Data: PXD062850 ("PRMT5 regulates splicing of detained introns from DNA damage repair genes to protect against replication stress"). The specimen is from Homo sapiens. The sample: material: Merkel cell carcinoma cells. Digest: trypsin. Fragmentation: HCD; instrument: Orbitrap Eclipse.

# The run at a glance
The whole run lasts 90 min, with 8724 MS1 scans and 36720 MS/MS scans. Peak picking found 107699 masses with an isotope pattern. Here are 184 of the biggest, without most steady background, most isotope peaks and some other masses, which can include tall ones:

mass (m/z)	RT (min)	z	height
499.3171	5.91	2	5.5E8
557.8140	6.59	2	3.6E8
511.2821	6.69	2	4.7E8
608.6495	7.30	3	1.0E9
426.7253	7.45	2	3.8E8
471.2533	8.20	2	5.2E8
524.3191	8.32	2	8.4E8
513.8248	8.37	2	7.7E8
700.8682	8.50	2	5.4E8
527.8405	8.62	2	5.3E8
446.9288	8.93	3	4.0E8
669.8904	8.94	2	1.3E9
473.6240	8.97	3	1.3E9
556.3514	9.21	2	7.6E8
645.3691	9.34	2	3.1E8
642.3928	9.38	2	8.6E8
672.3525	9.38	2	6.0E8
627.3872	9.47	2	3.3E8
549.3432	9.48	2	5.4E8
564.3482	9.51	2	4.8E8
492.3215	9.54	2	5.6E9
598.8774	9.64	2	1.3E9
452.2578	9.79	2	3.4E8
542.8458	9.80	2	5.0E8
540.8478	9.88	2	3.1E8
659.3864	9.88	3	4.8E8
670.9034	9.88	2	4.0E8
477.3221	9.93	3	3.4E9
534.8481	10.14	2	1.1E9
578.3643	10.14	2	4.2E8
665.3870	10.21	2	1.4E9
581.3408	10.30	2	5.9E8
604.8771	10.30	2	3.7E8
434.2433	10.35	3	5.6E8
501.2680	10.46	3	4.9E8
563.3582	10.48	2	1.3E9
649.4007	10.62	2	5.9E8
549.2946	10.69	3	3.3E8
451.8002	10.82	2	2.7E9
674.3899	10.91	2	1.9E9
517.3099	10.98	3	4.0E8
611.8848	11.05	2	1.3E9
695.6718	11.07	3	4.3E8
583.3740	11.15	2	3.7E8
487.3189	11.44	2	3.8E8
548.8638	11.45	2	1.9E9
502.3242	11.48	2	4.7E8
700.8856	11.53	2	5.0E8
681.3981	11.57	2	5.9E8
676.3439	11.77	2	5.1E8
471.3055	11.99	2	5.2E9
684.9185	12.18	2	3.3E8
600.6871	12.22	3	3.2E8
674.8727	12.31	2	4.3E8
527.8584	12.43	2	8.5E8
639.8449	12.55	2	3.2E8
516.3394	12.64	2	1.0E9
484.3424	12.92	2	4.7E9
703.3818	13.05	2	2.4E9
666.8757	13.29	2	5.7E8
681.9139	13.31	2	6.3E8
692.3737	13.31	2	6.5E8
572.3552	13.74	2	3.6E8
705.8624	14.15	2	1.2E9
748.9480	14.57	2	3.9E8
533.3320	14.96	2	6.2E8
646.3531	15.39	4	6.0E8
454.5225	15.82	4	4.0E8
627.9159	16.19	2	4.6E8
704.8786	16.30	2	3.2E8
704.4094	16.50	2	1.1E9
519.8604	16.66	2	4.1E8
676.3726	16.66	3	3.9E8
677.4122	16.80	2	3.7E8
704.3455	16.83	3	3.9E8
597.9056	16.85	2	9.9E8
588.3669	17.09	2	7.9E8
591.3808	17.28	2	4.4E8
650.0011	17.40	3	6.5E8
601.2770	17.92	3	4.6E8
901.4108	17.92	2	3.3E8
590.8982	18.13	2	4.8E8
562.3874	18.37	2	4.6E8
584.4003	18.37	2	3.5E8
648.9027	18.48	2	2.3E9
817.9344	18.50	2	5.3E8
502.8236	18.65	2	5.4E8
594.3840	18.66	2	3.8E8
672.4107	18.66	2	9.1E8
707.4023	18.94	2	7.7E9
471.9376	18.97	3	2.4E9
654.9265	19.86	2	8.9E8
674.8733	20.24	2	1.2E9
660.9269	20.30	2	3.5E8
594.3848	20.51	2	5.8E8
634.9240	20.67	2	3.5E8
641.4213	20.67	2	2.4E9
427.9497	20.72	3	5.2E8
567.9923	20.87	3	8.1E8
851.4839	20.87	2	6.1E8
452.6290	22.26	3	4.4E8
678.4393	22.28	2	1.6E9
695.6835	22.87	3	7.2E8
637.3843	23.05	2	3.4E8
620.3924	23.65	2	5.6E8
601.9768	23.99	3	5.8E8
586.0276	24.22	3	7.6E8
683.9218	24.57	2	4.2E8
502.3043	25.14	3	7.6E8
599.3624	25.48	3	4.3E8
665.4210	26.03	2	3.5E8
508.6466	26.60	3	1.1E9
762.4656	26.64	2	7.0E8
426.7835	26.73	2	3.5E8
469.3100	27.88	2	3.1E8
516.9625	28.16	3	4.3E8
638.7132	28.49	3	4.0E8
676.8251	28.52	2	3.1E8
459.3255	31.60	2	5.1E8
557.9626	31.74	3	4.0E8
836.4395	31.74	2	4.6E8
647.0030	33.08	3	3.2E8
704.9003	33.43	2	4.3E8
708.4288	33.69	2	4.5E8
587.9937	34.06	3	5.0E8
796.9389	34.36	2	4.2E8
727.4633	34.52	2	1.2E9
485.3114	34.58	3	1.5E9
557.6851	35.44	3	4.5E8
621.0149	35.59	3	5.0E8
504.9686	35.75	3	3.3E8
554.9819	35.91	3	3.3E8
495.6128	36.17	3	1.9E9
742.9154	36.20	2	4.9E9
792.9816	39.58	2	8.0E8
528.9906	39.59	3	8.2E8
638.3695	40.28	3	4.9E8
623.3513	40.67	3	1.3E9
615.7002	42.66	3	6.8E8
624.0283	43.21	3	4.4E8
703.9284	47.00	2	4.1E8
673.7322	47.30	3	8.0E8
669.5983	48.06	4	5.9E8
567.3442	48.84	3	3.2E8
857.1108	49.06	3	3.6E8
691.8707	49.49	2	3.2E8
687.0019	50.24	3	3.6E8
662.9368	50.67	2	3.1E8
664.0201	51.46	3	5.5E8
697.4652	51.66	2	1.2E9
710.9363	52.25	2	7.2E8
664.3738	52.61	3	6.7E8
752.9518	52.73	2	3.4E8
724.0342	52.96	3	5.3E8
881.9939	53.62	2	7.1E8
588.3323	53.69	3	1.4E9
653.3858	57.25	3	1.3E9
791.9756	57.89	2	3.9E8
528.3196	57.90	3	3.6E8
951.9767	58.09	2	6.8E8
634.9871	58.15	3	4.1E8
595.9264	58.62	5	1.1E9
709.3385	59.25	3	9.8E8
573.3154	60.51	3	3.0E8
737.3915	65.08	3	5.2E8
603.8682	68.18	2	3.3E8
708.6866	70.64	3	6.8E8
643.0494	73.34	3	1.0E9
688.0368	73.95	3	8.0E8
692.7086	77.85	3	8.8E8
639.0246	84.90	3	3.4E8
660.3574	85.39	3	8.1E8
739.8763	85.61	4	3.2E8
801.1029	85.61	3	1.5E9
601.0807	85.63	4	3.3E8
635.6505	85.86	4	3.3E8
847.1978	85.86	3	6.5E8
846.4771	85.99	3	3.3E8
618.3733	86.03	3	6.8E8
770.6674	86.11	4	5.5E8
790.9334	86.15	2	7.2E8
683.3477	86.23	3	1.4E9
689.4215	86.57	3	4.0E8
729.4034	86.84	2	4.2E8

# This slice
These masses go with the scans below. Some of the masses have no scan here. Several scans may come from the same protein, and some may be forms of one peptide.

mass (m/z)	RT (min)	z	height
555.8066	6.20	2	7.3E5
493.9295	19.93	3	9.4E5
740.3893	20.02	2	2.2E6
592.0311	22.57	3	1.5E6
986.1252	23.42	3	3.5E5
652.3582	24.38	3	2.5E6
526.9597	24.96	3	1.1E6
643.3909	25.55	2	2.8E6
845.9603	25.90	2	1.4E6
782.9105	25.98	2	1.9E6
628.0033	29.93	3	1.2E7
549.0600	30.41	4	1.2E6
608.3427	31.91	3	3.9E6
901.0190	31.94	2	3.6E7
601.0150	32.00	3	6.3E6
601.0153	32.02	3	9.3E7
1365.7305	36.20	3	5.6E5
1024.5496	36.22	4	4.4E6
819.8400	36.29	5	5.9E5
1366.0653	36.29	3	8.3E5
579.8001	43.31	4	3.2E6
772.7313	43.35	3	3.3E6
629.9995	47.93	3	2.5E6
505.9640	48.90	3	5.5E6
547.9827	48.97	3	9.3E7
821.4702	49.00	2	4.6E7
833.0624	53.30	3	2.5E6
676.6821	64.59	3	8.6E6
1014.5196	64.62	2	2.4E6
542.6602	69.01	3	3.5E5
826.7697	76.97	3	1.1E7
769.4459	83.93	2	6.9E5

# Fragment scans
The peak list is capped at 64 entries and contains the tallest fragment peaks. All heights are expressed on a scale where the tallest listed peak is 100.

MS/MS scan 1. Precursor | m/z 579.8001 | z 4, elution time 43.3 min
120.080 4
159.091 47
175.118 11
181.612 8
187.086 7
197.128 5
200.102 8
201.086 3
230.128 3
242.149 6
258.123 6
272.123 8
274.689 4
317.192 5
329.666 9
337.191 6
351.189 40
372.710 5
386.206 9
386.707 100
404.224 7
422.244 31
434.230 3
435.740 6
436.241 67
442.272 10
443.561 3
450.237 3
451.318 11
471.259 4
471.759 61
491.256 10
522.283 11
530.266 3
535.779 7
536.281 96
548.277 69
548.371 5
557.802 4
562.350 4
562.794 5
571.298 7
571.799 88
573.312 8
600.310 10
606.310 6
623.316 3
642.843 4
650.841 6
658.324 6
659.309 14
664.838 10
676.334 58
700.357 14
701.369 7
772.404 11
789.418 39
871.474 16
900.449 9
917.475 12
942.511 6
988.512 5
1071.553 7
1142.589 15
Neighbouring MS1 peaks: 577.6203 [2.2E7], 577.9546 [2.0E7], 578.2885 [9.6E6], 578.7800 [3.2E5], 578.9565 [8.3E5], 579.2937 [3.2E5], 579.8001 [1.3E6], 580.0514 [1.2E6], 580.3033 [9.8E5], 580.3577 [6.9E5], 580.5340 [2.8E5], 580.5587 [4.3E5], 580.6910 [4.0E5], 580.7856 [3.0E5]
Interpretation: (tmtpro)-HMQAVAEAWAQLQGSSAAR, high, 99%
From: Spectrin beta chain, non-erythrocytic 2 (SPTBN2, O15020)
Peak labels:
b4++ 386.707
b7++ 536.281
b8++ 571.799
y6 548.277
b5++ 436.241
b6++ 471.759
y7 676.334
immonium W 159.091
b3++ 351.189
y8 789.418
b5 871.474
b8 1142.589
y7-NH3 659.309
b10++ 700.357
y9 917.475
y1 175.118
b4 772.404
y5 491.256
b9++ 664.838
b1 442.272
y7-H2O++ 329.666
y8-H2O++ 386.206
y9-NH3 900.449
QA internal 200.102
b2 573.312
AEA internal 272.123
b7 1071.553
b3 701.369
y4 404.224
AW internal 258.123
b6 942.511
y7-H2O 658.324
QL internal 242.149
y3 317.192
y10 988.512
b8-H2O++ 562.794
y12++ 623.316
y9-H2O++ 450.237
y6-H2O 530.266
AW-CO internal 230.128
AE internal 201.086

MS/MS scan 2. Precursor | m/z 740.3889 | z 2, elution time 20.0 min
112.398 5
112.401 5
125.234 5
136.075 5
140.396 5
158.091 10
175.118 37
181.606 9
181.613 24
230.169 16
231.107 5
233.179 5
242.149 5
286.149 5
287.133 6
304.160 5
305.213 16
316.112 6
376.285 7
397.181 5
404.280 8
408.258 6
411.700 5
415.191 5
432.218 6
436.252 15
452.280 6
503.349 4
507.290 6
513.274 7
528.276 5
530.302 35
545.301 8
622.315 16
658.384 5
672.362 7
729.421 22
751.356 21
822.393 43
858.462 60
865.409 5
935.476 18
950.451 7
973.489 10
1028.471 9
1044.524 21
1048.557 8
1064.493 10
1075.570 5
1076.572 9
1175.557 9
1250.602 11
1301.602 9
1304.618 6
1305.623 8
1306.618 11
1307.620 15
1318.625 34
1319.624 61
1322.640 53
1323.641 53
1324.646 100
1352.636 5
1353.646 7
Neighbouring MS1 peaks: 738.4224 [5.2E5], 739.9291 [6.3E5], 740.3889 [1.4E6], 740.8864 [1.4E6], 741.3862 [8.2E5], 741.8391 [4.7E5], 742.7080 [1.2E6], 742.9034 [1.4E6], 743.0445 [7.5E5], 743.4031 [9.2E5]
Interpretation: (tmtpro)-MADEAILQER, high, 99%
From: Nuclear receptor coactivator 5 (NCOA5, Q9HCD5)
Peak labels:
y7 858.462
b5 822.393
y1 175.118
y6 729.421
b4 751.356
y9 1044.524
b6 935.476
b3 622.315
intact tag 305.213
b1 436.252
y1-NH3 158.091
y8 973.489
y4 545.301
b7 1048.557
y2-NH3 287.133
a1 408.258
b2 507.290
ADE internal 316.112
y3 432.218
y4-NH3 528.276
y3-NH3 415.191
y5 658.384
y2-H2O 286.149
y2 304.160

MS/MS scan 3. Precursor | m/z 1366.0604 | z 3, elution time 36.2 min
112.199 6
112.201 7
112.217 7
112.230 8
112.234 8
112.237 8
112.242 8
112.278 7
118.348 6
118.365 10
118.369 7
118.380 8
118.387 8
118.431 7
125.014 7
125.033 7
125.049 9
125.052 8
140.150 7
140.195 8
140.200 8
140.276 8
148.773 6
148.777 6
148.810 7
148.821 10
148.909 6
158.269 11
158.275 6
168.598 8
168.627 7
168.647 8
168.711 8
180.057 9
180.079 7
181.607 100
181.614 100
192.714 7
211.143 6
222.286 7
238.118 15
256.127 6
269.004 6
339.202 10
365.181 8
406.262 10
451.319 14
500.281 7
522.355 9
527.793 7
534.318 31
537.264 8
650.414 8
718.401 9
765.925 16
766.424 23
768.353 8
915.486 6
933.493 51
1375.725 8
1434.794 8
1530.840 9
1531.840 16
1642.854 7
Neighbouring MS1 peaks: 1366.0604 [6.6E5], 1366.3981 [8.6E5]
Interpretation: (tmtpro)-TQPSSQPLQSGQVLPSATPTPSAPPTSQQELQAK(tmtpro) via the M+1 peak, low, 55% or (tmtpro)-TQPSSQPLQSGQVLPSATPTPSAPPTSQQ(deam)ELQAK(tmtpro), very low, 15% or (tmtpro)-TQPSSQPLQSGQVLPSATPTPSAPPTSQ(deam)QELQAK(tmtpro), very low, 15%
The extra dalton could be deamidation or an isotope peak.
From: Nuclear receptor coactivator 5 (NCOA5, Q9HCD5)
Peak labels, taking the likeliest candidate:
b6 933.493
b2 534.318
y11++ 13C 766.424
y11++ 765.925
y11 13C 1531.840
PSA-H2O internal 238.118
y1 451.319
QPL internal 339.202
b1 406.262
b4 718.401
y2 522.355
y11 1530.840
y3 650.414
b13 1642.854
PSA internal 256.127
b6-H2O 915.486

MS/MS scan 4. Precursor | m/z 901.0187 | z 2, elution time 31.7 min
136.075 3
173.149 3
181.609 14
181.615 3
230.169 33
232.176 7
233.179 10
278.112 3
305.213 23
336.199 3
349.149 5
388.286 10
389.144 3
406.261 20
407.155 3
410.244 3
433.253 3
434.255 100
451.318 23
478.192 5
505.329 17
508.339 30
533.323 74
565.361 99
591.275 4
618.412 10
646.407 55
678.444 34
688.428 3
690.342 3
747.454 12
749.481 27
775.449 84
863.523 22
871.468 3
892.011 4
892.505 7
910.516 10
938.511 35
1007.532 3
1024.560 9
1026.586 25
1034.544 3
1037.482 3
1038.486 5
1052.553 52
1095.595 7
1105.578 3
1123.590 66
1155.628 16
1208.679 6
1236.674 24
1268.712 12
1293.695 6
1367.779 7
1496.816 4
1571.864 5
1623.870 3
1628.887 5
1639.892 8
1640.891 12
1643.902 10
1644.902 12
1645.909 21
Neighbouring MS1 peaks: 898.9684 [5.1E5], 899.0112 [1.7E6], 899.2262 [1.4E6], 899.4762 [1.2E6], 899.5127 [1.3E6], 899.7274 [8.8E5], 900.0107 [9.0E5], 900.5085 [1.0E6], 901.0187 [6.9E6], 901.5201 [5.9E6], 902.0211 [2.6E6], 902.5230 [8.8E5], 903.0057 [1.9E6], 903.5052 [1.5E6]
Interpretation: (tmtpro)-EVLEYNAIGGK(tmtpro), high, 99%
From: Farnesyl pyrophosphate synthase (FDPS, P14324)
Peak labels:
b1 434.255
y3 565.361
b4 775.449
b2 533.323
b7 1123.590
b3 646.407
b6 1052.553
b5 938.511
y4 678.444
y2 508.339
y5 749.481
y7 1026.586
b8 1236.674
y1 451.318
intact tag 305.213
y6 863.523
a1 406.261
a2 505.329
y8 1155.628
a4 747.454
y9 1268.712
a5 910.516
a3 618.412
a6 1024.560
a7 1095.595
prec-NH3++ 892.505
y10 1367.779
b9 1293.695
a8 1208.679
YNA internal 349.149
EYNA internal 478.192
prec-H2O++ 892.011
EYN-H2O internal 389.144
b6-H2O 1034.544
b7-H2O 1105.578
EYN internal 407.155
YN internal 278.112
immonium Y 136.075

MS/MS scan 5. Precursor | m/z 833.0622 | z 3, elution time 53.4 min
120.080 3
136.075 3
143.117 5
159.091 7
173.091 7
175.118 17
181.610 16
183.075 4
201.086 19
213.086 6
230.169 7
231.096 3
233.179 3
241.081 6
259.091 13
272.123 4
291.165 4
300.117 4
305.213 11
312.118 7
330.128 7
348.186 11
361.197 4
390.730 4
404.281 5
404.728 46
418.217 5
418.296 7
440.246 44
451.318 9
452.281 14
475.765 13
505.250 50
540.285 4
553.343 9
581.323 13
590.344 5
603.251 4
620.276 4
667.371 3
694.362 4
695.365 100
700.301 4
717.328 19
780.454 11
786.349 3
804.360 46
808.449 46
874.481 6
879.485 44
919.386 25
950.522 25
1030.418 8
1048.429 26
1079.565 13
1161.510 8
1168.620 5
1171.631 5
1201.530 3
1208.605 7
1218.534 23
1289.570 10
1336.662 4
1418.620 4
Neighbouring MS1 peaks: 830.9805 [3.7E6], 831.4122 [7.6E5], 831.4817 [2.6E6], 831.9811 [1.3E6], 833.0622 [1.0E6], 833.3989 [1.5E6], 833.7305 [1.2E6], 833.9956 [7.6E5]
Interpretation: (tmtpro)-FENLAAEEAGLEDSPDSGWR, high, 99%
From: Pleckstrin homology domain-containing family H member 3 (PLEKHH3, Q7Z736)
Peak labels:
b3 695.365
y4 505.250
b4 808.449
y7 804.360
b5 879.485
y9 1048.429
y8 919.386
b6 950.522
y11 1218.534
y6 717.328
AE internal 201.086
y1 175.118
b1 452.281
b2 581.323
b7 1079.565
EE internal 259.091
a4 780.454
intact tag 305.213
y12 1289.570
y10 1161.510
y9-H2O 1030.418
AE-CO internal 173.091
AEE internal 330.128
AEE-H2O internal 312.118
immonium W 159.091
b8 1208.605
EE-H2O internal 241.081
PD internal 213.086
y3 418.217
y5 620.276
AAE internal 272.123
y6-NH3 700.301
DSP internal 300.117
y5-NH3 603.251
AE-H2O internal 183.075
y2 361.197
y13 1418.620
b10 1336.662
y7-H2O 786.349
a3 667.371
immonium F 120.080
EE-CO internal 231.096

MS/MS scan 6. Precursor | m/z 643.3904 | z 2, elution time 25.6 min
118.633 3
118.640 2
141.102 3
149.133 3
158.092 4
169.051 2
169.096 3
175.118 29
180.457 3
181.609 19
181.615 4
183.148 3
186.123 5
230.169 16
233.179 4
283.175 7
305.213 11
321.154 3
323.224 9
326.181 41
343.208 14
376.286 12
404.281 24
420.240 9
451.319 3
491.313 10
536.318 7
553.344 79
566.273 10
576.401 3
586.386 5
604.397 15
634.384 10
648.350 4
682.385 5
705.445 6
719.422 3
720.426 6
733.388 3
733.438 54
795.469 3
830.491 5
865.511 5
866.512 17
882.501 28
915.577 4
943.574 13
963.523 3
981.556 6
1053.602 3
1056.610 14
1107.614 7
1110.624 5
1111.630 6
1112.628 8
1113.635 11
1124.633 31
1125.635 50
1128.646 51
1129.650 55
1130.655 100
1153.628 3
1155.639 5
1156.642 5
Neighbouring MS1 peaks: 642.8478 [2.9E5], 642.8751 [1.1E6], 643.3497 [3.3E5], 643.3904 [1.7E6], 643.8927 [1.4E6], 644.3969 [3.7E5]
Interpretation: (tmtpro)-VSLEPLPAR, high, 99%
From: Ubinuclein-2 (UBN2, Q6ZU65)
Peak labels:
y5 553.344
b4 733.438
y3-NH3 326.181
y1 175.118
y8 882.501
b1 404.281
b3 604.397
y3 343.208
b6 943.574
a1 376.286
intact tag 305.213
b2 491.313
prec-H2O++ 634.384
y5-NH3 536.318
a4 705.445
y6 682.385
b5 830.491
b3-H2O 586.386
a6 915.577
y1-NH3 158.092
a3 576.401
PA-CO internal 141.102
PA internal 169.096
y7 795.469

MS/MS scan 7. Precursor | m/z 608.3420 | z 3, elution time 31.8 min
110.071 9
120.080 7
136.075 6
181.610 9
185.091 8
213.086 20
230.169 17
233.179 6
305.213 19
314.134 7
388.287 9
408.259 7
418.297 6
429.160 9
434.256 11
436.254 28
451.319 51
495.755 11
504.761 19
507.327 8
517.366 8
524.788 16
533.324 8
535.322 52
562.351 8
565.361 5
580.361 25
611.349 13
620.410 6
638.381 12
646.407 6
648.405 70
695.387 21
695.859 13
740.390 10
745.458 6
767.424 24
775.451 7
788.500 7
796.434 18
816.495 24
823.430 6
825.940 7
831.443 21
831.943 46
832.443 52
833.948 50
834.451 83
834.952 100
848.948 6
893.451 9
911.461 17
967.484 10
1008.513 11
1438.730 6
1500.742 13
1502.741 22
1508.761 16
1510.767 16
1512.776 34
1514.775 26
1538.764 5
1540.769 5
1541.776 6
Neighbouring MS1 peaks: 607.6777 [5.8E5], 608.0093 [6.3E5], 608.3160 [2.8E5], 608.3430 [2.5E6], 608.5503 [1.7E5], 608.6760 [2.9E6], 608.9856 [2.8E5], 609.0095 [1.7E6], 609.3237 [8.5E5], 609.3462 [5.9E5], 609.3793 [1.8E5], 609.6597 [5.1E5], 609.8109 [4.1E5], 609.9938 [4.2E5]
Interpretation: none found

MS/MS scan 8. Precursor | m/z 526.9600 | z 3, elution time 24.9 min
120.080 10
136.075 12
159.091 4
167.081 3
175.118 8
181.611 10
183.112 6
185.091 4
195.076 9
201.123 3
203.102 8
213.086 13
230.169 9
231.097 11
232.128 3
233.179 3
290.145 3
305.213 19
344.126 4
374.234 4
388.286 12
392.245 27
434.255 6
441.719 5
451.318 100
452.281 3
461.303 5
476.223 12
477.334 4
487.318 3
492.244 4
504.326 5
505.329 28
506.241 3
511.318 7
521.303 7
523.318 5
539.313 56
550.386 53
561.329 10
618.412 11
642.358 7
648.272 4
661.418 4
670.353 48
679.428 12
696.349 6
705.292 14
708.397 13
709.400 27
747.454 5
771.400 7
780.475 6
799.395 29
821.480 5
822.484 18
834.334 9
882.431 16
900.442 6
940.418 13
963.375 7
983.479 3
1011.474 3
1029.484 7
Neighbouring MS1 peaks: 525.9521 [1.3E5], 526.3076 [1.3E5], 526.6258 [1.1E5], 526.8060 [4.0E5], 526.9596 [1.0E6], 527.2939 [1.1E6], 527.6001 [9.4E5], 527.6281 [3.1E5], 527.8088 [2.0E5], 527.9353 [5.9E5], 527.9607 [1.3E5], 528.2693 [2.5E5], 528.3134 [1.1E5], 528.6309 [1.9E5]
Interpretation: (tmtpro)-SFMETEVK(tmtpro), high, 99%
From: Ubinuclein-2 (UBN2, Q6ZU65)
Peak labels:
y1 451.318
b2 539.313
y2 550.386
b3 670.353
b4 799.395
b1 392.245
intact tag 305.213
b5-H2O 882.431
ET-H2O internal 213.086
y3 679.428
ET internal 231.097
immonium F 120.080
ET-CO internal 203.102
a3 642.358
a4 771.400
b6 1029.484
b2-H2O 521.303
a2 511.318
b5 900.442
y4 780.475
y3-H2O 661.418
b6-H2O 1011.474

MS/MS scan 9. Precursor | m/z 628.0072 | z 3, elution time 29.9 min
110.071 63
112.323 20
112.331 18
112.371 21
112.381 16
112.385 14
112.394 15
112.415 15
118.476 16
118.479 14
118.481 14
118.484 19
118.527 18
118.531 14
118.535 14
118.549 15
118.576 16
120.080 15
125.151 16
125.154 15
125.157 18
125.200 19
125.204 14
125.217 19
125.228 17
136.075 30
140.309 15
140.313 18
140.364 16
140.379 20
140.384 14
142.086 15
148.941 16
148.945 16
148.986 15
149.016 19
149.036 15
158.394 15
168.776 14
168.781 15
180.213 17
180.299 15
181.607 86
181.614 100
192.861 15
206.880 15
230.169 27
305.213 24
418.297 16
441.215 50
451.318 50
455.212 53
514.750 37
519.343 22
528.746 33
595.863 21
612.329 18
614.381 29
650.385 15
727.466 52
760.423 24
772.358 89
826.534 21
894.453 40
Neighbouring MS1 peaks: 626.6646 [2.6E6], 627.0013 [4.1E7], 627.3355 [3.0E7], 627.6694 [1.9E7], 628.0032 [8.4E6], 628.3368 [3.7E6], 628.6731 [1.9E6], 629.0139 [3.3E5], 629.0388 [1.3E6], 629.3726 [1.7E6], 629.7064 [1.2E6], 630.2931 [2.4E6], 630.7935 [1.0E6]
Interpretation: (tmtpro)-GSYC(cam)HFVLYK(tmtpro), high, 99%
From: Pseudouridylate synthase 7 homolog (PUS7, Q96PZ0)
Peak labels:
b4 772.358
immonium H 110.071
b5++ 455.212
y3 727.466
y1 451.318
b6++ 528.746
immonium Y 136.075
y2 614.381
intact tag 305.213
y4 826.534
b3 612.329
immonium F 120.080

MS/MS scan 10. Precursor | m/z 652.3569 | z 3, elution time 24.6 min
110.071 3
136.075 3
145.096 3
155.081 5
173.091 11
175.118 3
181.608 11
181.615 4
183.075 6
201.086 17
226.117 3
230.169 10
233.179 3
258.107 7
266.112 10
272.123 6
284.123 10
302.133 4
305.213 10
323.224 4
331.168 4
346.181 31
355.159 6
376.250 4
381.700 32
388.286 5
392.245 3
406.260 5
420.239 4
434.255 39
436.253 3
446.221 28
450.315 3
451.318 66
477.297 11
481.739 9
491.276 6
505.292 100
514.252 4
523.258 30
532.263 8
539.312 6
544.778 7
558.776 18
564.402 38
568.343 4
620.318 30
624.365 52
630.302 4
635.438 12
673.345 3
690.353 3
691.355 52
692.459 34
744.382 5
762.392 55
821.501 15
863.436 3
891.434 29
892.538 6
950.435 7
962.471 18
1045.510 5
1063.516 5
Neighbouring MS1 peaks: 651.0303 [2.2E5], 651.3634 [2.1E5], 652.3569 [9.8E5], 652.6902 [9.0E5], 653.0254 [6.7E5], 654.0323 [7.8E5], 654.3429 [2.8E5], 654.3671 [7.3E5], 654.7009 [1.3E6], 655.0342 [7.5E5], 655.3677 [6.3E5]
Interpretation: (tmtpro)-DAEAAEATAEGALK(tmtpro), high, 99%
From: Nuclear receptor corepressor 2 (NCOR2, Q9Y618)
Peak labels:
y1 451.318
b5 762.392
b4 691.355
y2 564.402
y4 692.459
b3 620.318
b6 891.434
b7 962.471
AE internal 201.086
y5 821.501
y3 635.438
AT internal 173.091
intact tag 305.213
EAT-H2O internal 284.123
AEG internal 258.107
y6 892.538
AE-H2O internal 183.075
b2 491.276
AEA internal 272.123
b8 1063.516
AT-H2O internal 155.081
b8-H2O 1045.510
b5-H2O 744.382
EAT internal 302.133
b1 420.239
AT-CO internal 145.096
a1 392.245
b4-H2O 673.345
a6 863.436

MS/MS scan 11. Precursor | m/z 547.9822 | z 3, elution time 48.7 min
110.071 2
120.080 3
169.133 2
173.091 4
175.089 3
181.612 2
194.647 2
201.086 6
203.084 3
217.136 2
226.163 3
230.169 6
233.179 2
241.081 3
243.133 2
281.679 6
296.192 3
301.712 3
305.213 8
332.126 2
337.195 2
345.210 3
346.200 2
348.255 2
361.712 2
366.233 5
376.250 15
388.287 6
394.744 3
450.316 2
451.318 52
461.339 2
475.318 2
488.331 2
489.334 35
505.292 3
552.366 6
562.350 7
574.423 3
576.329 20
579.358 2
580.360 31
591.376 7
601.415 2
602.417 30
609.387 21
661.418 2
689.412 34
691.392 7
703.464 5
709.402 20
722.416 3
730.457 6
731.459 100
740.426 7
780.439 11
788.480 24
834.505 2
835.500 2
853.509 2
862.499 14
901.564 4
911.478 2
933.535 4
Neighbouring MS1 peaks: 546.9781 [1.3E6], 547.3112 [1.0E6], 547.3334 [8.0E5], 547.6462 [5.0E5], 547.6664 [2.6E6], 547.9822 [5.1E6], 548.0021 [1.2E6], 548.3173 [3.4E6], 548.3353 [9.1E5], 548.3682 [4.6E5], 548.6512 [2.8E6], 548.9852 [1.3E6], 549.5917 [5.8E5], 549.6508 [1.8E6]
Interpretation: (tmtpro)-ALLEMAEEK(tmtpro), high, 99%
From: Alpha-taxilin (TXLNA, P40222)
Peak labels:
b4 731.459
y1 451.318
b2 489.334
y2 580.360
b3 602.417
y3 709.402
b1 376.250
b5 862.499
y4 780.439
intact tag 305.213
y3-H2O 691.392
y2-H2O 562.350
AE internal 201.086
y2-H2O++ 281.679
a4 703.464
AE-CO internal 173.091
b6 933.535
y1++ 226.163
MA-CO internal 175.089
MA internal 203.084
a3 574.423
a1 348.255
a2 461.339
EMA internal 332.126
LE internal 243.133
y5 911.478
a5 834.505
y3-H2O++ 346.200
Another precursor seems to contribute: (tmtpro)-AEALVLMGTK(tmtpro) [z=3] - b2 505.292, y2 552.366, b3 576.329, y3 609.387, b4 689.412, y4 740.426, b5 788.480, y5 853.509, b6 901.564

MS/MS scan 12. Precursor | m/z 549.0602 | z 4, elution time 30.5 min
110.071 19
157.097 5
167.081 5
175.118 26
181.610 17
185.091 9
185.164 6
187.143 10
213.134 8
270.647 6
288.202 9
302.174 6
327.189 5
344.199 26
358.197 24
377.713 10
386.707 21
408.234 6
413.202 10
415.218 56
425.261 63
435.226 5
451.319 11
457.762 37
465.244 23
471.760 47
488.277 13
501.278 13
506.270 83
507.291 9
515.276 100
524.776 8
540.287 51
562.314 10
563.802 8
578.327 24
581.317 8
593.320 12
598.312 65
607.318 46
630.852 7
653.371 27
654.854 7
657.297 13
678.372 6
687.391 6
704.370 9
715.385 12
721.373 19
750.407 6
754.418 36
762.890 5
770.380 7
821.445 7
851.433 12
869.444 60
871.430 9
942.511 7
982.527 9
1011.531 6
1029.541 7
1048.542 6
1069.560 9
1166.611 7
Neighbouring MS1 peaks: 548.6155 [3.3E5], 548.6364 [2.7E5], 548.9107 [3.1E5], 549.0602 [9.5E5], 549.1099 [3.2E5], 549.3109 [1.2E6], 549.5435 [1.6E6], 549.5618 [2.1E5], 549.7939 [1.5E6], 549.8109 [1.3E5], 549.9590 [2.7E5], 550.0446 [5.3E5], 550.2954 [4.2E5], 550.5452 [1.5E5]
Interpretation: (tmtpro)-GGSPFAIVITQQHQIHR, fairly high, 90%
From: Nuclear receptor coactivator 5 (NCOA5, Q9HCD5)
Peak labels:
y3 425.261
y1 175.118
immonium H 110.071
b3-H2O 488.277
y3++ 213.134
b6 821.445
y11-NH3++ 678.372
b5 750.407
y3-NH3 408.234

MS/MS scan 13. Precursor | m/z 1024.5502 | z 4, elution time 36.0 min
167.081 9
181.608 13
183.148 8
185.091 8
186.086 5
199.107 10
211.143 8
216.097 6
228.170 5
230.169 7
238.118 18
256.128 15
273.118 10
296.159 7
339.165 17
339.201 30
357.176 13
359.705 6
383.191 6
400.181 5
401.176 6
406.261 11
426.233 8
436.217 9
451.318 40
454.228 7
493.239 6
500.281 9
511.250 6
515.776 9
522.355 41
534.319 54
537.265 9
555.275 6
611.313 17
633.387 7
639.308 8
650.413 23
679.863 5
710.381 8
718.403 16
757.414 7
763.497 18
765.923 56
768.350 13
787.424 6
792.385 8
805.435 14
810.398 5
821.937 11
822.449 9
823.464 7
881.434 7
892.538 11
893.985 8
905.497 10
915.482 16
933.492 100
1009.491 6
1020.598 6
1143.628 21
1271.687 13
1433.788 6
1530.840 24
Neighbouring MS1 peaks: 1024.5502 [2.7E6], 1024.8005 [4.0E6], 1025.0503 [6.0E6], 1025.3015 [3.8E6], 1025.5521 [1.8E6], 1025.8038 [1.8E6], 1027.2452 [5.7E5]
Interpretation: (tmtpro)-TQPSSQPLQSGQVLPSATPTPSAPPTSQQELQAK(tmtpro), fairly high, 90%
From: Nuclear receptor coactivator 5 (NCOA5, Q9HCD5)
Peak labels:
b6 933.492
y11++ 765.923
b2 534.319
y2 522.355
y1 451.318
QPL internal 339.201
y11 1530.840
y3 650.413
b8 1143.628
PSA-H2O internal 238.118
y4 763.497
PLQSGQ internal 611.313
b4 718.403
b6-H2O 915.482
PSA internal 256.128
b5 805.435
PSAT internal 357.176
b9 1271.687
b1 406.261
y5 892.538
a6 905.497
QSG internal 273.118
TP internal 199.107
PS-H2O internal 167.081
PL internal 211.143
PL-CO internal 183.148
SQPL internal 426.233
PS internal 185.091
PPTSQQ internal 639.308
PSATP internal 454.228
y3-NH3 633.387
y11-NH3++ 757.414
PTP internal 296.159
y6 1020.598
PSATPT internal 555.275
y10 1433.788
QSGQ internal 401.176
PPTSQ internal 511.250
PTPS internal 383.191
b5-H2O 787.424
SQ internal 216.097
QPSS internal 400.181
GQ internal 186.086

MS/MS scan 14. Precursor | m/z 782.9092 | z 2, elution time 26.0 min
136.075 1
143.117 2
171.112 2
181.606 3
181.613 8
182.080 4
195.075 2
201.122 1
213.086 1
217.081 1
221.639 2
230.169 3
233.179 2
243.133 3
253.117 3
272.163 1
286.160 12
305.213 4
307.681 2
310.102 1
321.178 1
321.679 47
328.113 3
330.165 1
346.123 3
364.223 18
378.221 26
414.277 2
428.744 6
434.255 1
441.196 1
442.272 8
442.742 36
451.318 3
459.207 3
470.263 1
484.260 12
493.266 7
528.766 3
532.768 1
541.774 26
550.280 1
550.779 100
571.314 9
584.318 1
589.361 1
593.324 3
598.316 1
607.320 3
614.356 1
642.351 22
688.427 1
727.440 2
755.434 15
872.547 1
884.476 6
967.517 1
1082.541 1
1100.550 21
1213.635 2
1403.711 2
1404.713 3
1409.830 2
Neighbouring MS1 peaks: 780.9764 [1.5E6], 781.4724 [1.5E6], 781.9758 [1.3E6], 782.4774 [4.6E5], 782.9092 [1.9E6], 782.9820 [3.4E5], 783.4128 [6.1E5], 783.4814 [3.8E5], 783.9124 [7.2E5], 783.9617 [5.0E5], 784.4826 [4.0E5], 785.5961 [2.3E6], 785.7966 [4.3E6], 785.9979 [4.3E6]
Interpretation: (tmtpro)-HEAIETDIVAY, high, 99%
From: Spectrin beta chain, non-erythrocytic 2 (SPTBN2, O15020)
Peak labels:
b7++ 550.779
b5++ 442.742
b7-H2O++ 541.774
b3 642.351
b7 1100.550
b4 755.434
b6-H2O++ 484.260
b2 571.314
b1 442.272
b6++ 493.266
b5 884.476
intact tag 305.213
y1 182.080
b8++ 607.320
IETD internal 459.207
y2 253.117
ETD-H2O internal 328.113
ETD internal 346.123
IE internal 243.133
a4 727.440
VA internal 171.112
b8 1213.635
a1 414.277
VA-CO internal 143.117
b7-H2O 1082.541
b8-H2O++ 598.316
b6-H2O 967.517
a3 614.356
immonium Y 136.075
TDI internal 330.165
TD internal 217.081

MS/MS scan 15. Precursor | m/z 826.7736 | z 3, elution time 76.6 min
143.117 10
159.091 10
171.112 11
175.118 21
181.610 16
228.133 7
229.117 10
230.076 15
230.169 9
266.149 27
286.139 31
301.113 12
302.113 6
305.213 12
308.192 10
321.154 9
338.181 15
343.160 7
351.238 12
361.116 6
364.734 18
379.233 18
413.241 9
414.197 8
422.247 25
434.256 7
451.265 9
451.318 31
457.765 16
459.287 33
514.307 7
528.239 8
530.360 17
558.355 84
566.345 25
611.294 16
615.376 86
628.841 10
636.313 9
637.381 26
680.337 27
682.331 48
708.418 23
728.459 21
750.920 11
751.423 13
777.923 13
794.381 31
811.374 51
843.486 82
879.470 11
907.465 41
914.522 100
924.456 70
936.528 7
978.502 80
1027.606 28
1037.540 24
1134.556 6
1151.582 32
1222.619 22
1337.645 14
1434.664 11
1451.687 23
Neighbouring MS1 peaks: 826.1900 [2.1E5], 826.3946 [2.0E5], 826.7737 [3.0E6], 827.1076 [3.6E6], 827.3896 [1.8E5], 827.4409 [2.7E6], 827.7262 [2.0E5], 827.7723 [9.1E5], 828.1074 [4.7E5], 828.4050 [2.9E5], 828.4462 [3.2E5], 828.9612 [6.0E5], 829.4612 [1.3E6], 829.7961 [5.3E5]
Interpretation: (tmtpro)-PGVGLDAINDANLLEAC(cam)IYR, fairly high, 90%
From: Farnesyl pyrophosphate synthase (FDPS, P14324)
Peak labels:
b7 914.522
b4 615.376
b3 558.355
b6 843.486
y7 924.456
y6 811.374
y5 682.331
b2 459.287
y9 1151.582
GLD internal 286.139
b8 1027.606
y8 1037.540
y12 1451.687
y10 1222.619
b5 728.459
y1 175.118
a3 530.360
y4 611.294
y2 338.181
ND internal 230.076
y11 1337.645
intact tag 305.213
NDA internal 301.113
y12-NH3 1434.664
GL internal 171.112
GL-CO internal 143.117
LD internal 229.117
y2-NH3 321.154
y3 451.265
DAIN internal 414.197
IN internal 228.133
IND internal 343.160
y9-NH3 1134.556
EAC(cam) internal 361.116

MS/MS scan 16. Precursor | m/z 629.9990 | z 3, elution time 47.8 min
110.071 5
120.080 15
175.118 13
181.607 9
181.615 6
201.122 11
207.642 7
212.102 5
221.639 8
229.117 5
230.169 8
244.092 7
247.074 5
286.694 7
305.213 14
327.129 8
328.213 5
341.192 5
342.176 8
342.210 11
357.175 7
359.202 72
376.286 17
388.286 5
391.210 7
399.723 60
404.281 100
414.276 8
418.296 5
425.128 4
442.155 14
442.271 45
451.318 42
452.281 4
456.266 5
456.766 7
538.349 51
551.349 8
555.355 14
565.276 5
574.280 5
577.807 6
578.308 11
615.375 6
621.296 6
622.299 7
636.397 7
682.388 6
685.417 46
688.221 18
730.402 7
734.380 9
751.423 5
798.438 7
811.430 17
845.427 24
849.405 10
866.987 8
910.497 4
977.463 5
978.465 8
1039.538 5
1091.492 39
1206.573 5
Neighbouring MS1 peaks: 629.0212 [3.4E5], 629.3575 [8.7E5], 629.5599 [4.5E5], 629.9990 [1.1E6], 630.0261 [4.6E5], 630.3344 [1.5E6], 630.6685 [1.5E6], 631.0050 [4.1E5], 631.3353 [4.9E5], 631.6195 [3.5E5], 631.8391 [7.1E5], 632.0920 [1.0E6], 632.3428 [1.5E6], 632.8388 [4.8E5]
Interpretation: (tmtpro)-HLQDLQDIFDPSR, high, 99%
From: Rap guanine nucleotide exchange factor 6 (RAPGEF6, Q8TEU7)
Peak labels:
y3 359.202
b4++ 399.723
b1 442.271
immonium F 120.080
b2 555.355
intact tag 305.213
y1 175.118
b3++ 342.210
y7 849.405
y6 734.380
y3-NH3 342.176
b1++ 221.639
a1 414.276
b4 798.438
b4-NH3++ 391.210
LQD internal 357.175
y5 621.296
b7++ 577.807
b5++ 456.266
immonium H 110.071
y8 977.463
y3-H2O 341.192

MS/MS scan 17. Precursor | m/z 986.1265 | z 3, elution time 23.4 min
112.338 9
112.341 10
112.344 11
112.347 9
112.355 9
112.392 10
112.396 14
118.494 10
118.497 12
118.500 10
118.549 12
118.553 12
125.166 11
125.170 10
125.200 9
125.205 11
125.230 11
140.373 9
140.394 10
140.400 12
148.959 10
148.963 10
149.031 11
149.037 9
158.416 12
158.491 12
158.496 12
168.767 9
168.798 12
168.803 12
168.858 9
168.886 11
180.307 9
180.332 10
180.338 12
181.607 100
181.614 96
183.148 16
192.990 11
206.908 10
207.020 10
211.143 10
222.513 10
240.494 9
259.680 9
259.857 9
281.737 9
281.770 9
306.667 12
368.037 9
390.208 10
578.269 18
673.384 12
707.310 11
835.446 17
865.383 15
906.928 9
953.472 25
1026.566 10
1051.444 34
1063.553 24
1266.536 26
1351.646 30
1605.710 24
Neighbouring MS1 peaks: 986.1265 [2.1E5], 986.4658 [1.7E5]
Interpretation: (tmtpro)-ELGSSGLDC(cam)QPLESQGESAEGMSQR, fairly high, 90%
From: Zinc finger protein 7 (ZNF7, P17097)
Peak labels:
y10 1051.444
b10 1351.646
y12 1266.536
b8 1063.553
y15 1605.710
y5 578.269
b6 835.446
y8 865.383
b4-H2O 673.384
y6 707.310
y3 390.208

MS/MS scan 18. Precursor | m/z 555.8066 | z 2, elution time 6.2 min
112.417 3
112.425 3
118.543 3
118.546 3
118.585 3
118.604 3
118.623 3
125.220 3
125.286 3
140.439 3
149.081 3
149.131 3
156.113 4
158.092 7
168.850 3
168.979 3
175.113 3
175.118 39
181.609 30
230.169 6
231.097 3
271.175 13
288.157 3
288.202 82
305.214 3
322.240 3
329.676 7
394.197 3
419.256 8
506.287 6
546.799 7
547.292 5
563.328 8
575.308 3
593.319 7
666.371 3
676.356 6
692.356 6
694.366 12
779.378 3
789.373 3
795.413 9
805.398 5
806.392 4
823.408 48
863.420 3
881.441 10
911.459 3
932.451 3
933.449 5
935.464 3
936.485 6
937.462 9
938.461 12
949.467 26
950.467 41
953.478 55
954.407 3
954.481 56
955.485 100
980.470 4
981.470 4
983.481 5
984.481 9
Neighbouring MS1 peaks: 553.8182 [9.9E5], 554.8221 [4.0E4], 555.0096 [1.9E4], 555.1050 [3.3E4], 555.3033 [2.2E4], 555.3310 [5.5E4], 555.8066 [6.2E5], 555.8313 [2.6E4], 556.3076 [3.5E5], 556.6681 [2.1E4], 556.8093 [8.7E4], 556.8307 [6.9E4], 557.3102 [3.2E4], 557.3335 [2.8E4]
Interpretation: (tmtpro)-NSSTEIR, high, 99%
From: LIM domain and actin-binding protein 1 (LIMA1, Q9UHB6)
Peak labels:
y2 288.202
b5 823.408
y1 175.118
y2-NH3 271.175
b4 694.366
a5 795.413
b1 419.256
b3 593.319
prec-H2O++ 546.799
y1-NH3 158.092
b2 506.287
y6 692.356
b4-H2O 676.356
b6 936.485
prec-NH3++ 547.292
b5-H2O 805.398
intact tag 305.214
b3-H2O 575.308
a4 666.371

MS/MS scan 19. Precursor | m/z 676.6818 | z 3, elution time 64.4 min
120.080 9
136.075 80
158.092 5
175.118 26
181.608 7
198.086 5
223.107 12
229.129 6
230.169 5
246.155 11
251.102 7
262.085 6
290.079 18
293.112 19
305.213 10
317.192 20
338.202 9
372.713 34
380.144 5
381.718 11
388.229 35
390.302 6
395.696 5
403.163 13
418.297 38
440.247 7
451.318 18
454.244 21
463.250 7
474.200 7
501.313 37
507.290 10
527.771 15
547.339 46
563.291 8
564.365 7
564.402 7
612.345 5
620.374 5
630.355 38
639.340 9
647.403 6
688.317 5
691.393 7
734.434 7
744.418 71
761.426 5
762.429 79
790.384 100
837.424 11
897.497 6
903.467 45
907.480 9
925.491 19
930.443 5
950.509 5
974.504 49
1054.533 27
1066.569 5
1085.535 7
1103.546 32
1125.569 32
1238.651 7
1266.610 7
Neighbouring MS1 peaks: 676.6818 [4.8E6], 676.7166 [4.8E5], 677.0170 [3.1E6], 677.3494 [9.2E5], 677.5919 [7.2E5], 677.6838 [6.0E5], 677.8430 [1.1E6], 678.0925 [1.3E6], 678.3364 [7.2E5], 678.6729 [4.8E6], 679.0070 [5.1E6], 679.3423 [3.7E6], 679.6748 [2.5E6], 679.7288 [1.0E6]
Interpretation: (tmtpro)-LEQSYEALC(cam)ELAAAR, high, 99%
From: Spectrin beta chain, non-erythrocytic 2 (SPTBN2, O15020)
Peak labels:
y7 790.384
immonium Y 136.075
b4 762.429
b4-H2O 744.418
y9 974.504
b2 547.339
y8 903.467
y6 630.355
b1 418.297
y5 501.313
y4 388.229
y10 1103.546
b7 1125.569
b6 1054.533
y1 175.118
y3 317.192
YE internal 293.112
b5 925.491
C(cam)E internal 290.079
LC(cam)E internal 403.163
SY-CO internal 223.107
y2 246.155
intact tag 305.213
b5-H2O 907.480
EALC(cam) internal 474.200
a4 734.434
b8 1238.651
y10-H2O 1085.535
SY internal 251.102
y11 1266.610
a3 647.403
a5 897.497
a1 390.302
y2-NH3 229.129
C(cam)E-CO internal 262.085
y1-NH3 158.092
y6-H2O 612.345
SYE internal 380.144
y7++ 395.696

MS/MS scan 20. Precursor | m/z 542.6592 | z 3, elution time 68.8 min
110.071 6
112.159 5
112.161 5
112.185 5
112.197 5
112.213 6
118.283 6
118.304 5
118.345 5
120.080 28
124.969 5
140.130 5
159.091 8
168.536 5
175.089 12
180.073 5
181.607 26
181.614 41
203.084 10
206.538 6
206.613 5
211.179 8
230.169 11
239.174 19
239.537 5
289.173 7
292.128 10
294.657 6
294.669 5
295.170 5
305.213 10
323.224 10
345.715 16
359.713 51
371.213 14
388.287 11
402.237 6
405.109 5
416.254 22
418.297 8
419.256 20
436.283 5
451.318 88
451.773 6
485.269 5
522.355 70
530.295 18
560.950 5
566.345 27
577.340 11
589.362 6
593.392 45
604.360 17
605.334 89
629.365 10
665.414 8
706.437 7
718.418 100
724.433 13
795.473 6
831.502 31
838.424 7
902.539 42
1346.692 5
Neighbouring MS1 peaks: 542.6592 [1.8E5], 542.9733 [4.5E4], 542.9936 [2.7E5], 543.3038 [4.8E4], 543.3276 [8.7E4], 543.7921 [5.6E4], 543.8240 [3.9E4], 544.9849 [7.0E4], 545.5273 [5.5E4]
Interpretation: (tmtpro)-NWLLAMAAK(tmtpro), high, 99%
From: Denticleless protein homolog (DTL, Q9NZJ0)
Peak labels:
b3 718.418
b2 605.334
y1 451.318
y2 522.355
y3 593.392
b5 902.539
b4 831.502
b1 419.256
y8++ 604.360
y4 724.433
AM-CO internal 175.089
a2 577.340
AM internal 203.084
intact tag 305.213
immonium W 159.091
y5 795.473

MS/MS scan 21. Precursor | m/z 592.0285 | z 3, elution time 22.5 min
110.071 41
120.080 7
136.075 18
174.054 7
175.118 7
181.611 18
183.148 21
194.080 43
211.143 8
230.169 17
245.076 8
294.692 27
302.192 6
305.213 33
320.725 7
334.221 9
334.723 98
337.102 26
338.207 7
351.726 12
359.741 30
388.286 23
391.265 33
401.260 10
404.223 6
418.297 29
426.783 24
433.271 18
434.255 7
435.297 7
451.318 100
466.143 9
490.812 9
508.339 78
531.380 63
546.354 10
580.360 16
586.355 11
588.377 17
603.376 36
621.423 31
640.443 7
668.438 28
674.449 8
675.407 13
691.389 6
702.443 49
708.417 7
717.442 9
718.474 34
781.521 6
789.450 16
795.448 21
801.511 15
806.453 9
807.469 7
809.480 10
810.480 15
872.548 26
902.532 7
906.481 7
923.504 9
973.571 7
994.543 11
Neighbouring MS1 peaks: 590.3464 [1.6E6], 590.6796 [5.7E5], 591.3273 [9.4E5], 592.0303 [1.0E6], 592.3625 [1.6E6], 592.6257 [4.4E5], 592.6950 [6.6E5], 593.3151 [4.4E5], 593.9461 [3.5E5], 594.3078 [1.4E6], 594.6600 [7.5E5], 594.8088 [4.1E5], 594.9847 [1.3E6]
Interpretation: (tmtpro)-QLGVVALNSHK(tmtpro), high, 99%
From: Ubinuclein-2 (UBN2, Q6ZU65)
Peak labels:
y1 451.318
b4 702.443
immonium H 110.071
b3 603.376
intact tag 305.213
y2++ 294.692
b6 872.548
b1 433.271
y2 588.377
y4 789.450
b5 801.511
y3 675.407
y8++ 586.355
b2 546.354
a4 674.449
y6 973.571
y3++ 338.207
y5 902.532

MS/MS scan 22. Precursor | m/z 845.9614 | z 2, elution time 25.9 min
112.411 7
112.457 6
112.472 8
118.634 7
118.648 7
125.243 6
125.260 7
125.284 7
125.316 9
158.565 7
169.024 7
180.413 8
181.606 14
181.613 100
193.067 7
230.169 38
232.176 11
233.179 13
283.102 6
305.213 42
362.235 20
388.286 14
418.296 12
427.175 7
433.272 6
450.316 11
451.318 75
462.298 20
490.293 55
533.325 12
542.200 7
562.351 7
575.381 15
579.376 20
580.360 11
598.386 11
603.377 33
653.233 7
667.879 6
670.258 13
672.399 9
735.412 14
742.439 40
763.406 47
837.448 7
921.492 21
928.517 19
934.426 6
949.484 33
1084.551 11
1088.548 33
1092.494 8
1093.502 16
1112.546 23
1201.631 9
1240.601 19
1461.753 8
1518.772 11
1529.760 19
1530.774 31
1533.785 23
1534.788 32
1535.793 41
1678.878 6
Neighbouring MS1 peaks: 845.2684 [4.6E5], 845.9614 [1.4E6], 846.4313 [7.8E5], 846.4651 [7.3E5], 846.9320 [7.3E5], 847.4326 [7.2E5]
Interpretation: (tmtpro)-GQIC(cam)WYQK(tmtpro), high, 99%
From: Farnesyl pyrophosphate synthase (FDPS, P14324)
Peak labels:
y1 451.318
b2 490.293
b4 763.406
intact tag 305.213
y3 742.439
b5 949.484
y5 1088.548
b3 603.377
b6 1112.546
a5 921.492
y2 579.376
a2 462.298
b1 362.235
b7 1240.601
y4 928.517
a3 575.381
a4 735.412
a6 1084.551
y6 1201.631
prec-NH3++ 837.448
y2-NH3 562.351

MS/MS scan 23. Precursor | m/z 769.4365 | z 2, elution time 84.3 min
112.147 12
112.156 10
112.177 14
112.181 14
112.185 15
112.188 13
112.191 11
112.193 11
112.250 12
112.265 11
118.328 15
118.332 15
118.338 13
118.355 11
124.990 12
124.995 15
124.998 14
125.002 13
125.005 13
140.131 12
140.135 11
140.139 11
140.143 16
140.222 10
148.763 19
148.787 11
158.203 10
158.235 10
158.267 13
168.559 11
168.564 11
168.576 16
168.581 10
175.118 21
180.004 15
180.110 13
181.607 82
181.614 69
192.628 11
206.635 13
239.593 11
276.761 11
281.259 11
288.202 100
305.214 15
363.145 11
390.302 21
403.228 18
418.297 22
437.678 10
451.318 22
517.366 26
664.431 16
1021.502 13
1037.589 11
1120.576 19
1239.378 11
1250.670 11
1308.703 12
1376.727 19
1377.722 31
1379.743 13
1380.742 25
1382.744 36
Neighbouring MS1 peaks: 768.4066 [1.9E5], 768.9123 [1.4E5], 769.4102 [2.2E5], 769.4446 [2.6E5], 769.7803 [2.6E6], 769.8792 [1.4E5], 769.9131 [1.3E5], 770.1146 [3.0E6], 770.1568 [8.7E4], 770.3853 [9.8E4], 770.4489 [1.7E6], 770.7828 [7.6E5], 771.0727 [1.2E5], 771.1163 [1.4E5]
Interpretation: (tmtpro)-IVFWLGDDLR, high, 99%
From: Twinkle mtDNA helicase (TWNK, Q96RR1)
Peak labels:
y2 288.202
b2 517.366
b1 418.297
y1 175.118
a1 390.302
y9 1120.576
y3 403.228
b3 664.431
intact tag 305.214
y8 1021.502
b8 1250.670

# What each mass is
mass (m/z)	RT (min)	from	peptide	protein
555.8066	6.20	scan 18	(tmtpro)-NSSTEIR	LIMA1
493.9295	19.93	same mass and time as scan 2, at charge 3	(tmtpro)-MADEAILQER	NCOA5
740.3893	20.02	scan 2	(tmtpro)-MADEAILQER	NCOA5
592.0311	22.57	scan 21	(tmtpro)-QLGVVALNSHK(tmtpro)	UBN2
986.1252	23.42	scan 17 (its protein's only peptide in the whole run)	(tmtpro)-ELGSSGLDC(cam)QPLESQGESAEGMSQR	ZNF7 (rests on one peptide)
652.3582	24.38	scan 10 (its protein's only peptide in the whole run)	(tmtpro)-DAEAAEATAEGALK(tmtpro)	NCOR2 (rests on one peptide)
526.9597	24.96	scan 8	(tmtpro)-SFMETEVK(tmtpro)	UBN2
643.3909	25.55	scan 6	(tmtpro)-VSLEPLPAR	UBN2
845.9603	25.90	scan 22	(tmtpro)-GQIC(cam)WYQK(tmtpro)	FDPS
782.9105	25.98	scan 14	(tmtpro)-HEAIETDIVAY	SPTBN2
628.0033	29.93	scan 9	(tmtpro)-GSYC(cam)HFVLYK(tmtpro)	PUS7
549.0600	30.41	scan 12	(tmtpro)-GGSPFAIVITQQHQIHR	NCOA5
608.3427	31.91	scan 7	unknown	-
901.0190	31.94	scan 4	(tmtpro)-EVLEYNAIGGK(tmtpro)	FDPS
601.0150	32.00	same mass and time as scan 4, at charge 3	(tmtpro)-EVLEYNAIGGK(tmtpro)	FDPS
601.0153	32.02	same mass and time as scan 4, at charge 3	(tmtpro)-EVLEYNAIGGK(tmtpro)	FDPS
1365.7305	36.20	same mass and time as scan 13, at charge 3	(tmtpro)-TQPSSQPLQSGQVLPSATPTPSAPPTSQQELQAK(tmtpro)	NCOA5
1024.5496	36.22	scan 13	(tmtpro)-TQPSSQPLQSGQVLPSATPTPSAPPTSQQELQAK(tmtpro)	NCOA5
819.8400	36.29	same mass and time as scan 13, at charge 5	(tmtpro)-TQPSSQPLQSGQVLPSATPTPSAPPTSQQELQAK(tmtpro)	NCOA5
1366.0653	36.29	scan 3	(tmtpro)-TQPSSQPLQSGQVLPSATPTPSAPPTSQQELQAK(tmtpro) via the M+1 peak (uncertain)	NCOA5
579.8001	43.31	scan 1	(tmtpro)-HMQAVAEAWAQLQGSSAAR	SPTBN2
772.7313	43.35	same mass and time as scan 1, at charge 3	(tmtpro)-HMQAVAEAWAQLQGSSAAR	SPTBN2
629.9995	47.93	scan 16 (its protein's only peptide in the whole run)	(tmtpro)-HLQDLQDIFDPSR	RAPGEF6 (rests on one peptide)
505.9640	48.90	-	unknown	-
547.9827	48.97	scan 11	(tmtpro)-ALLEMAEEK(tmtpro)	TXLNA
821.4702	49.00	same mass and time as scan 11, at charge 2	(tmtpro)-ALLEMAEEK(tmtpro)	TXLNA
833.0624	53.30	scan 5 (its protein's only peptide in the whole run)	(tmtpro)-FENLAAEEAGLEDSPDSGWR	PLEKHH3 (rests on one peptide)
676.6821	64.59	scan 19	(tmtpro)-LEQSYEALC(cam)ELAAAR	SPTBN2
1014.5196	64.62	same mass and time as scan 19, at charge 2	(tmtpro)-LEQSYEALC(cam)ELAAAR	SPTBN2
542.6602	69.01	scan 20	(tmtpro)-NWLLAMAAK(tmtpro)	DTL
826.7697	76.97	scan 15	(tmtpro)-PGVGLDAINDANLLEAC(cam)IYR	FDPS
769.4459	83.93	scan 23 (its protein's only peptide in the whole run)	(tmtpro)-IVFWLGDDLR	TWNK (rests on one peptide)

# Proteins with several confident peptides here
- Scans 1, 14 and 19: 3 peptides of Spectrin beta chain, non-erythrocytic 2 (SPTBN2, O15020). These scans cover residues 467-477, 619-633 and 1881-1899 of its 2390 residues.
- Scans 2, 3, 12 and 13: 3 peptides of Nuclear receptor coactivator 5 (NCOA5, Q9HCD5). These scans cover residues 248-264, 316-325 and 401-434 of its 579 residues.
- Scans 4, 15 and 22: 3 peptides of Farnesyl pyrophosphate synthase (FDPS, P14324). These scans cover residues 113-123 and 180-207 of its 419 residues.
- Scans 6, 8 and 21: 3 peptides of Ubinuclein-2 (UBN2, Q6ZU65). These scans cover residues 300-310, 640-647 and 867-875 of its 1347 residues.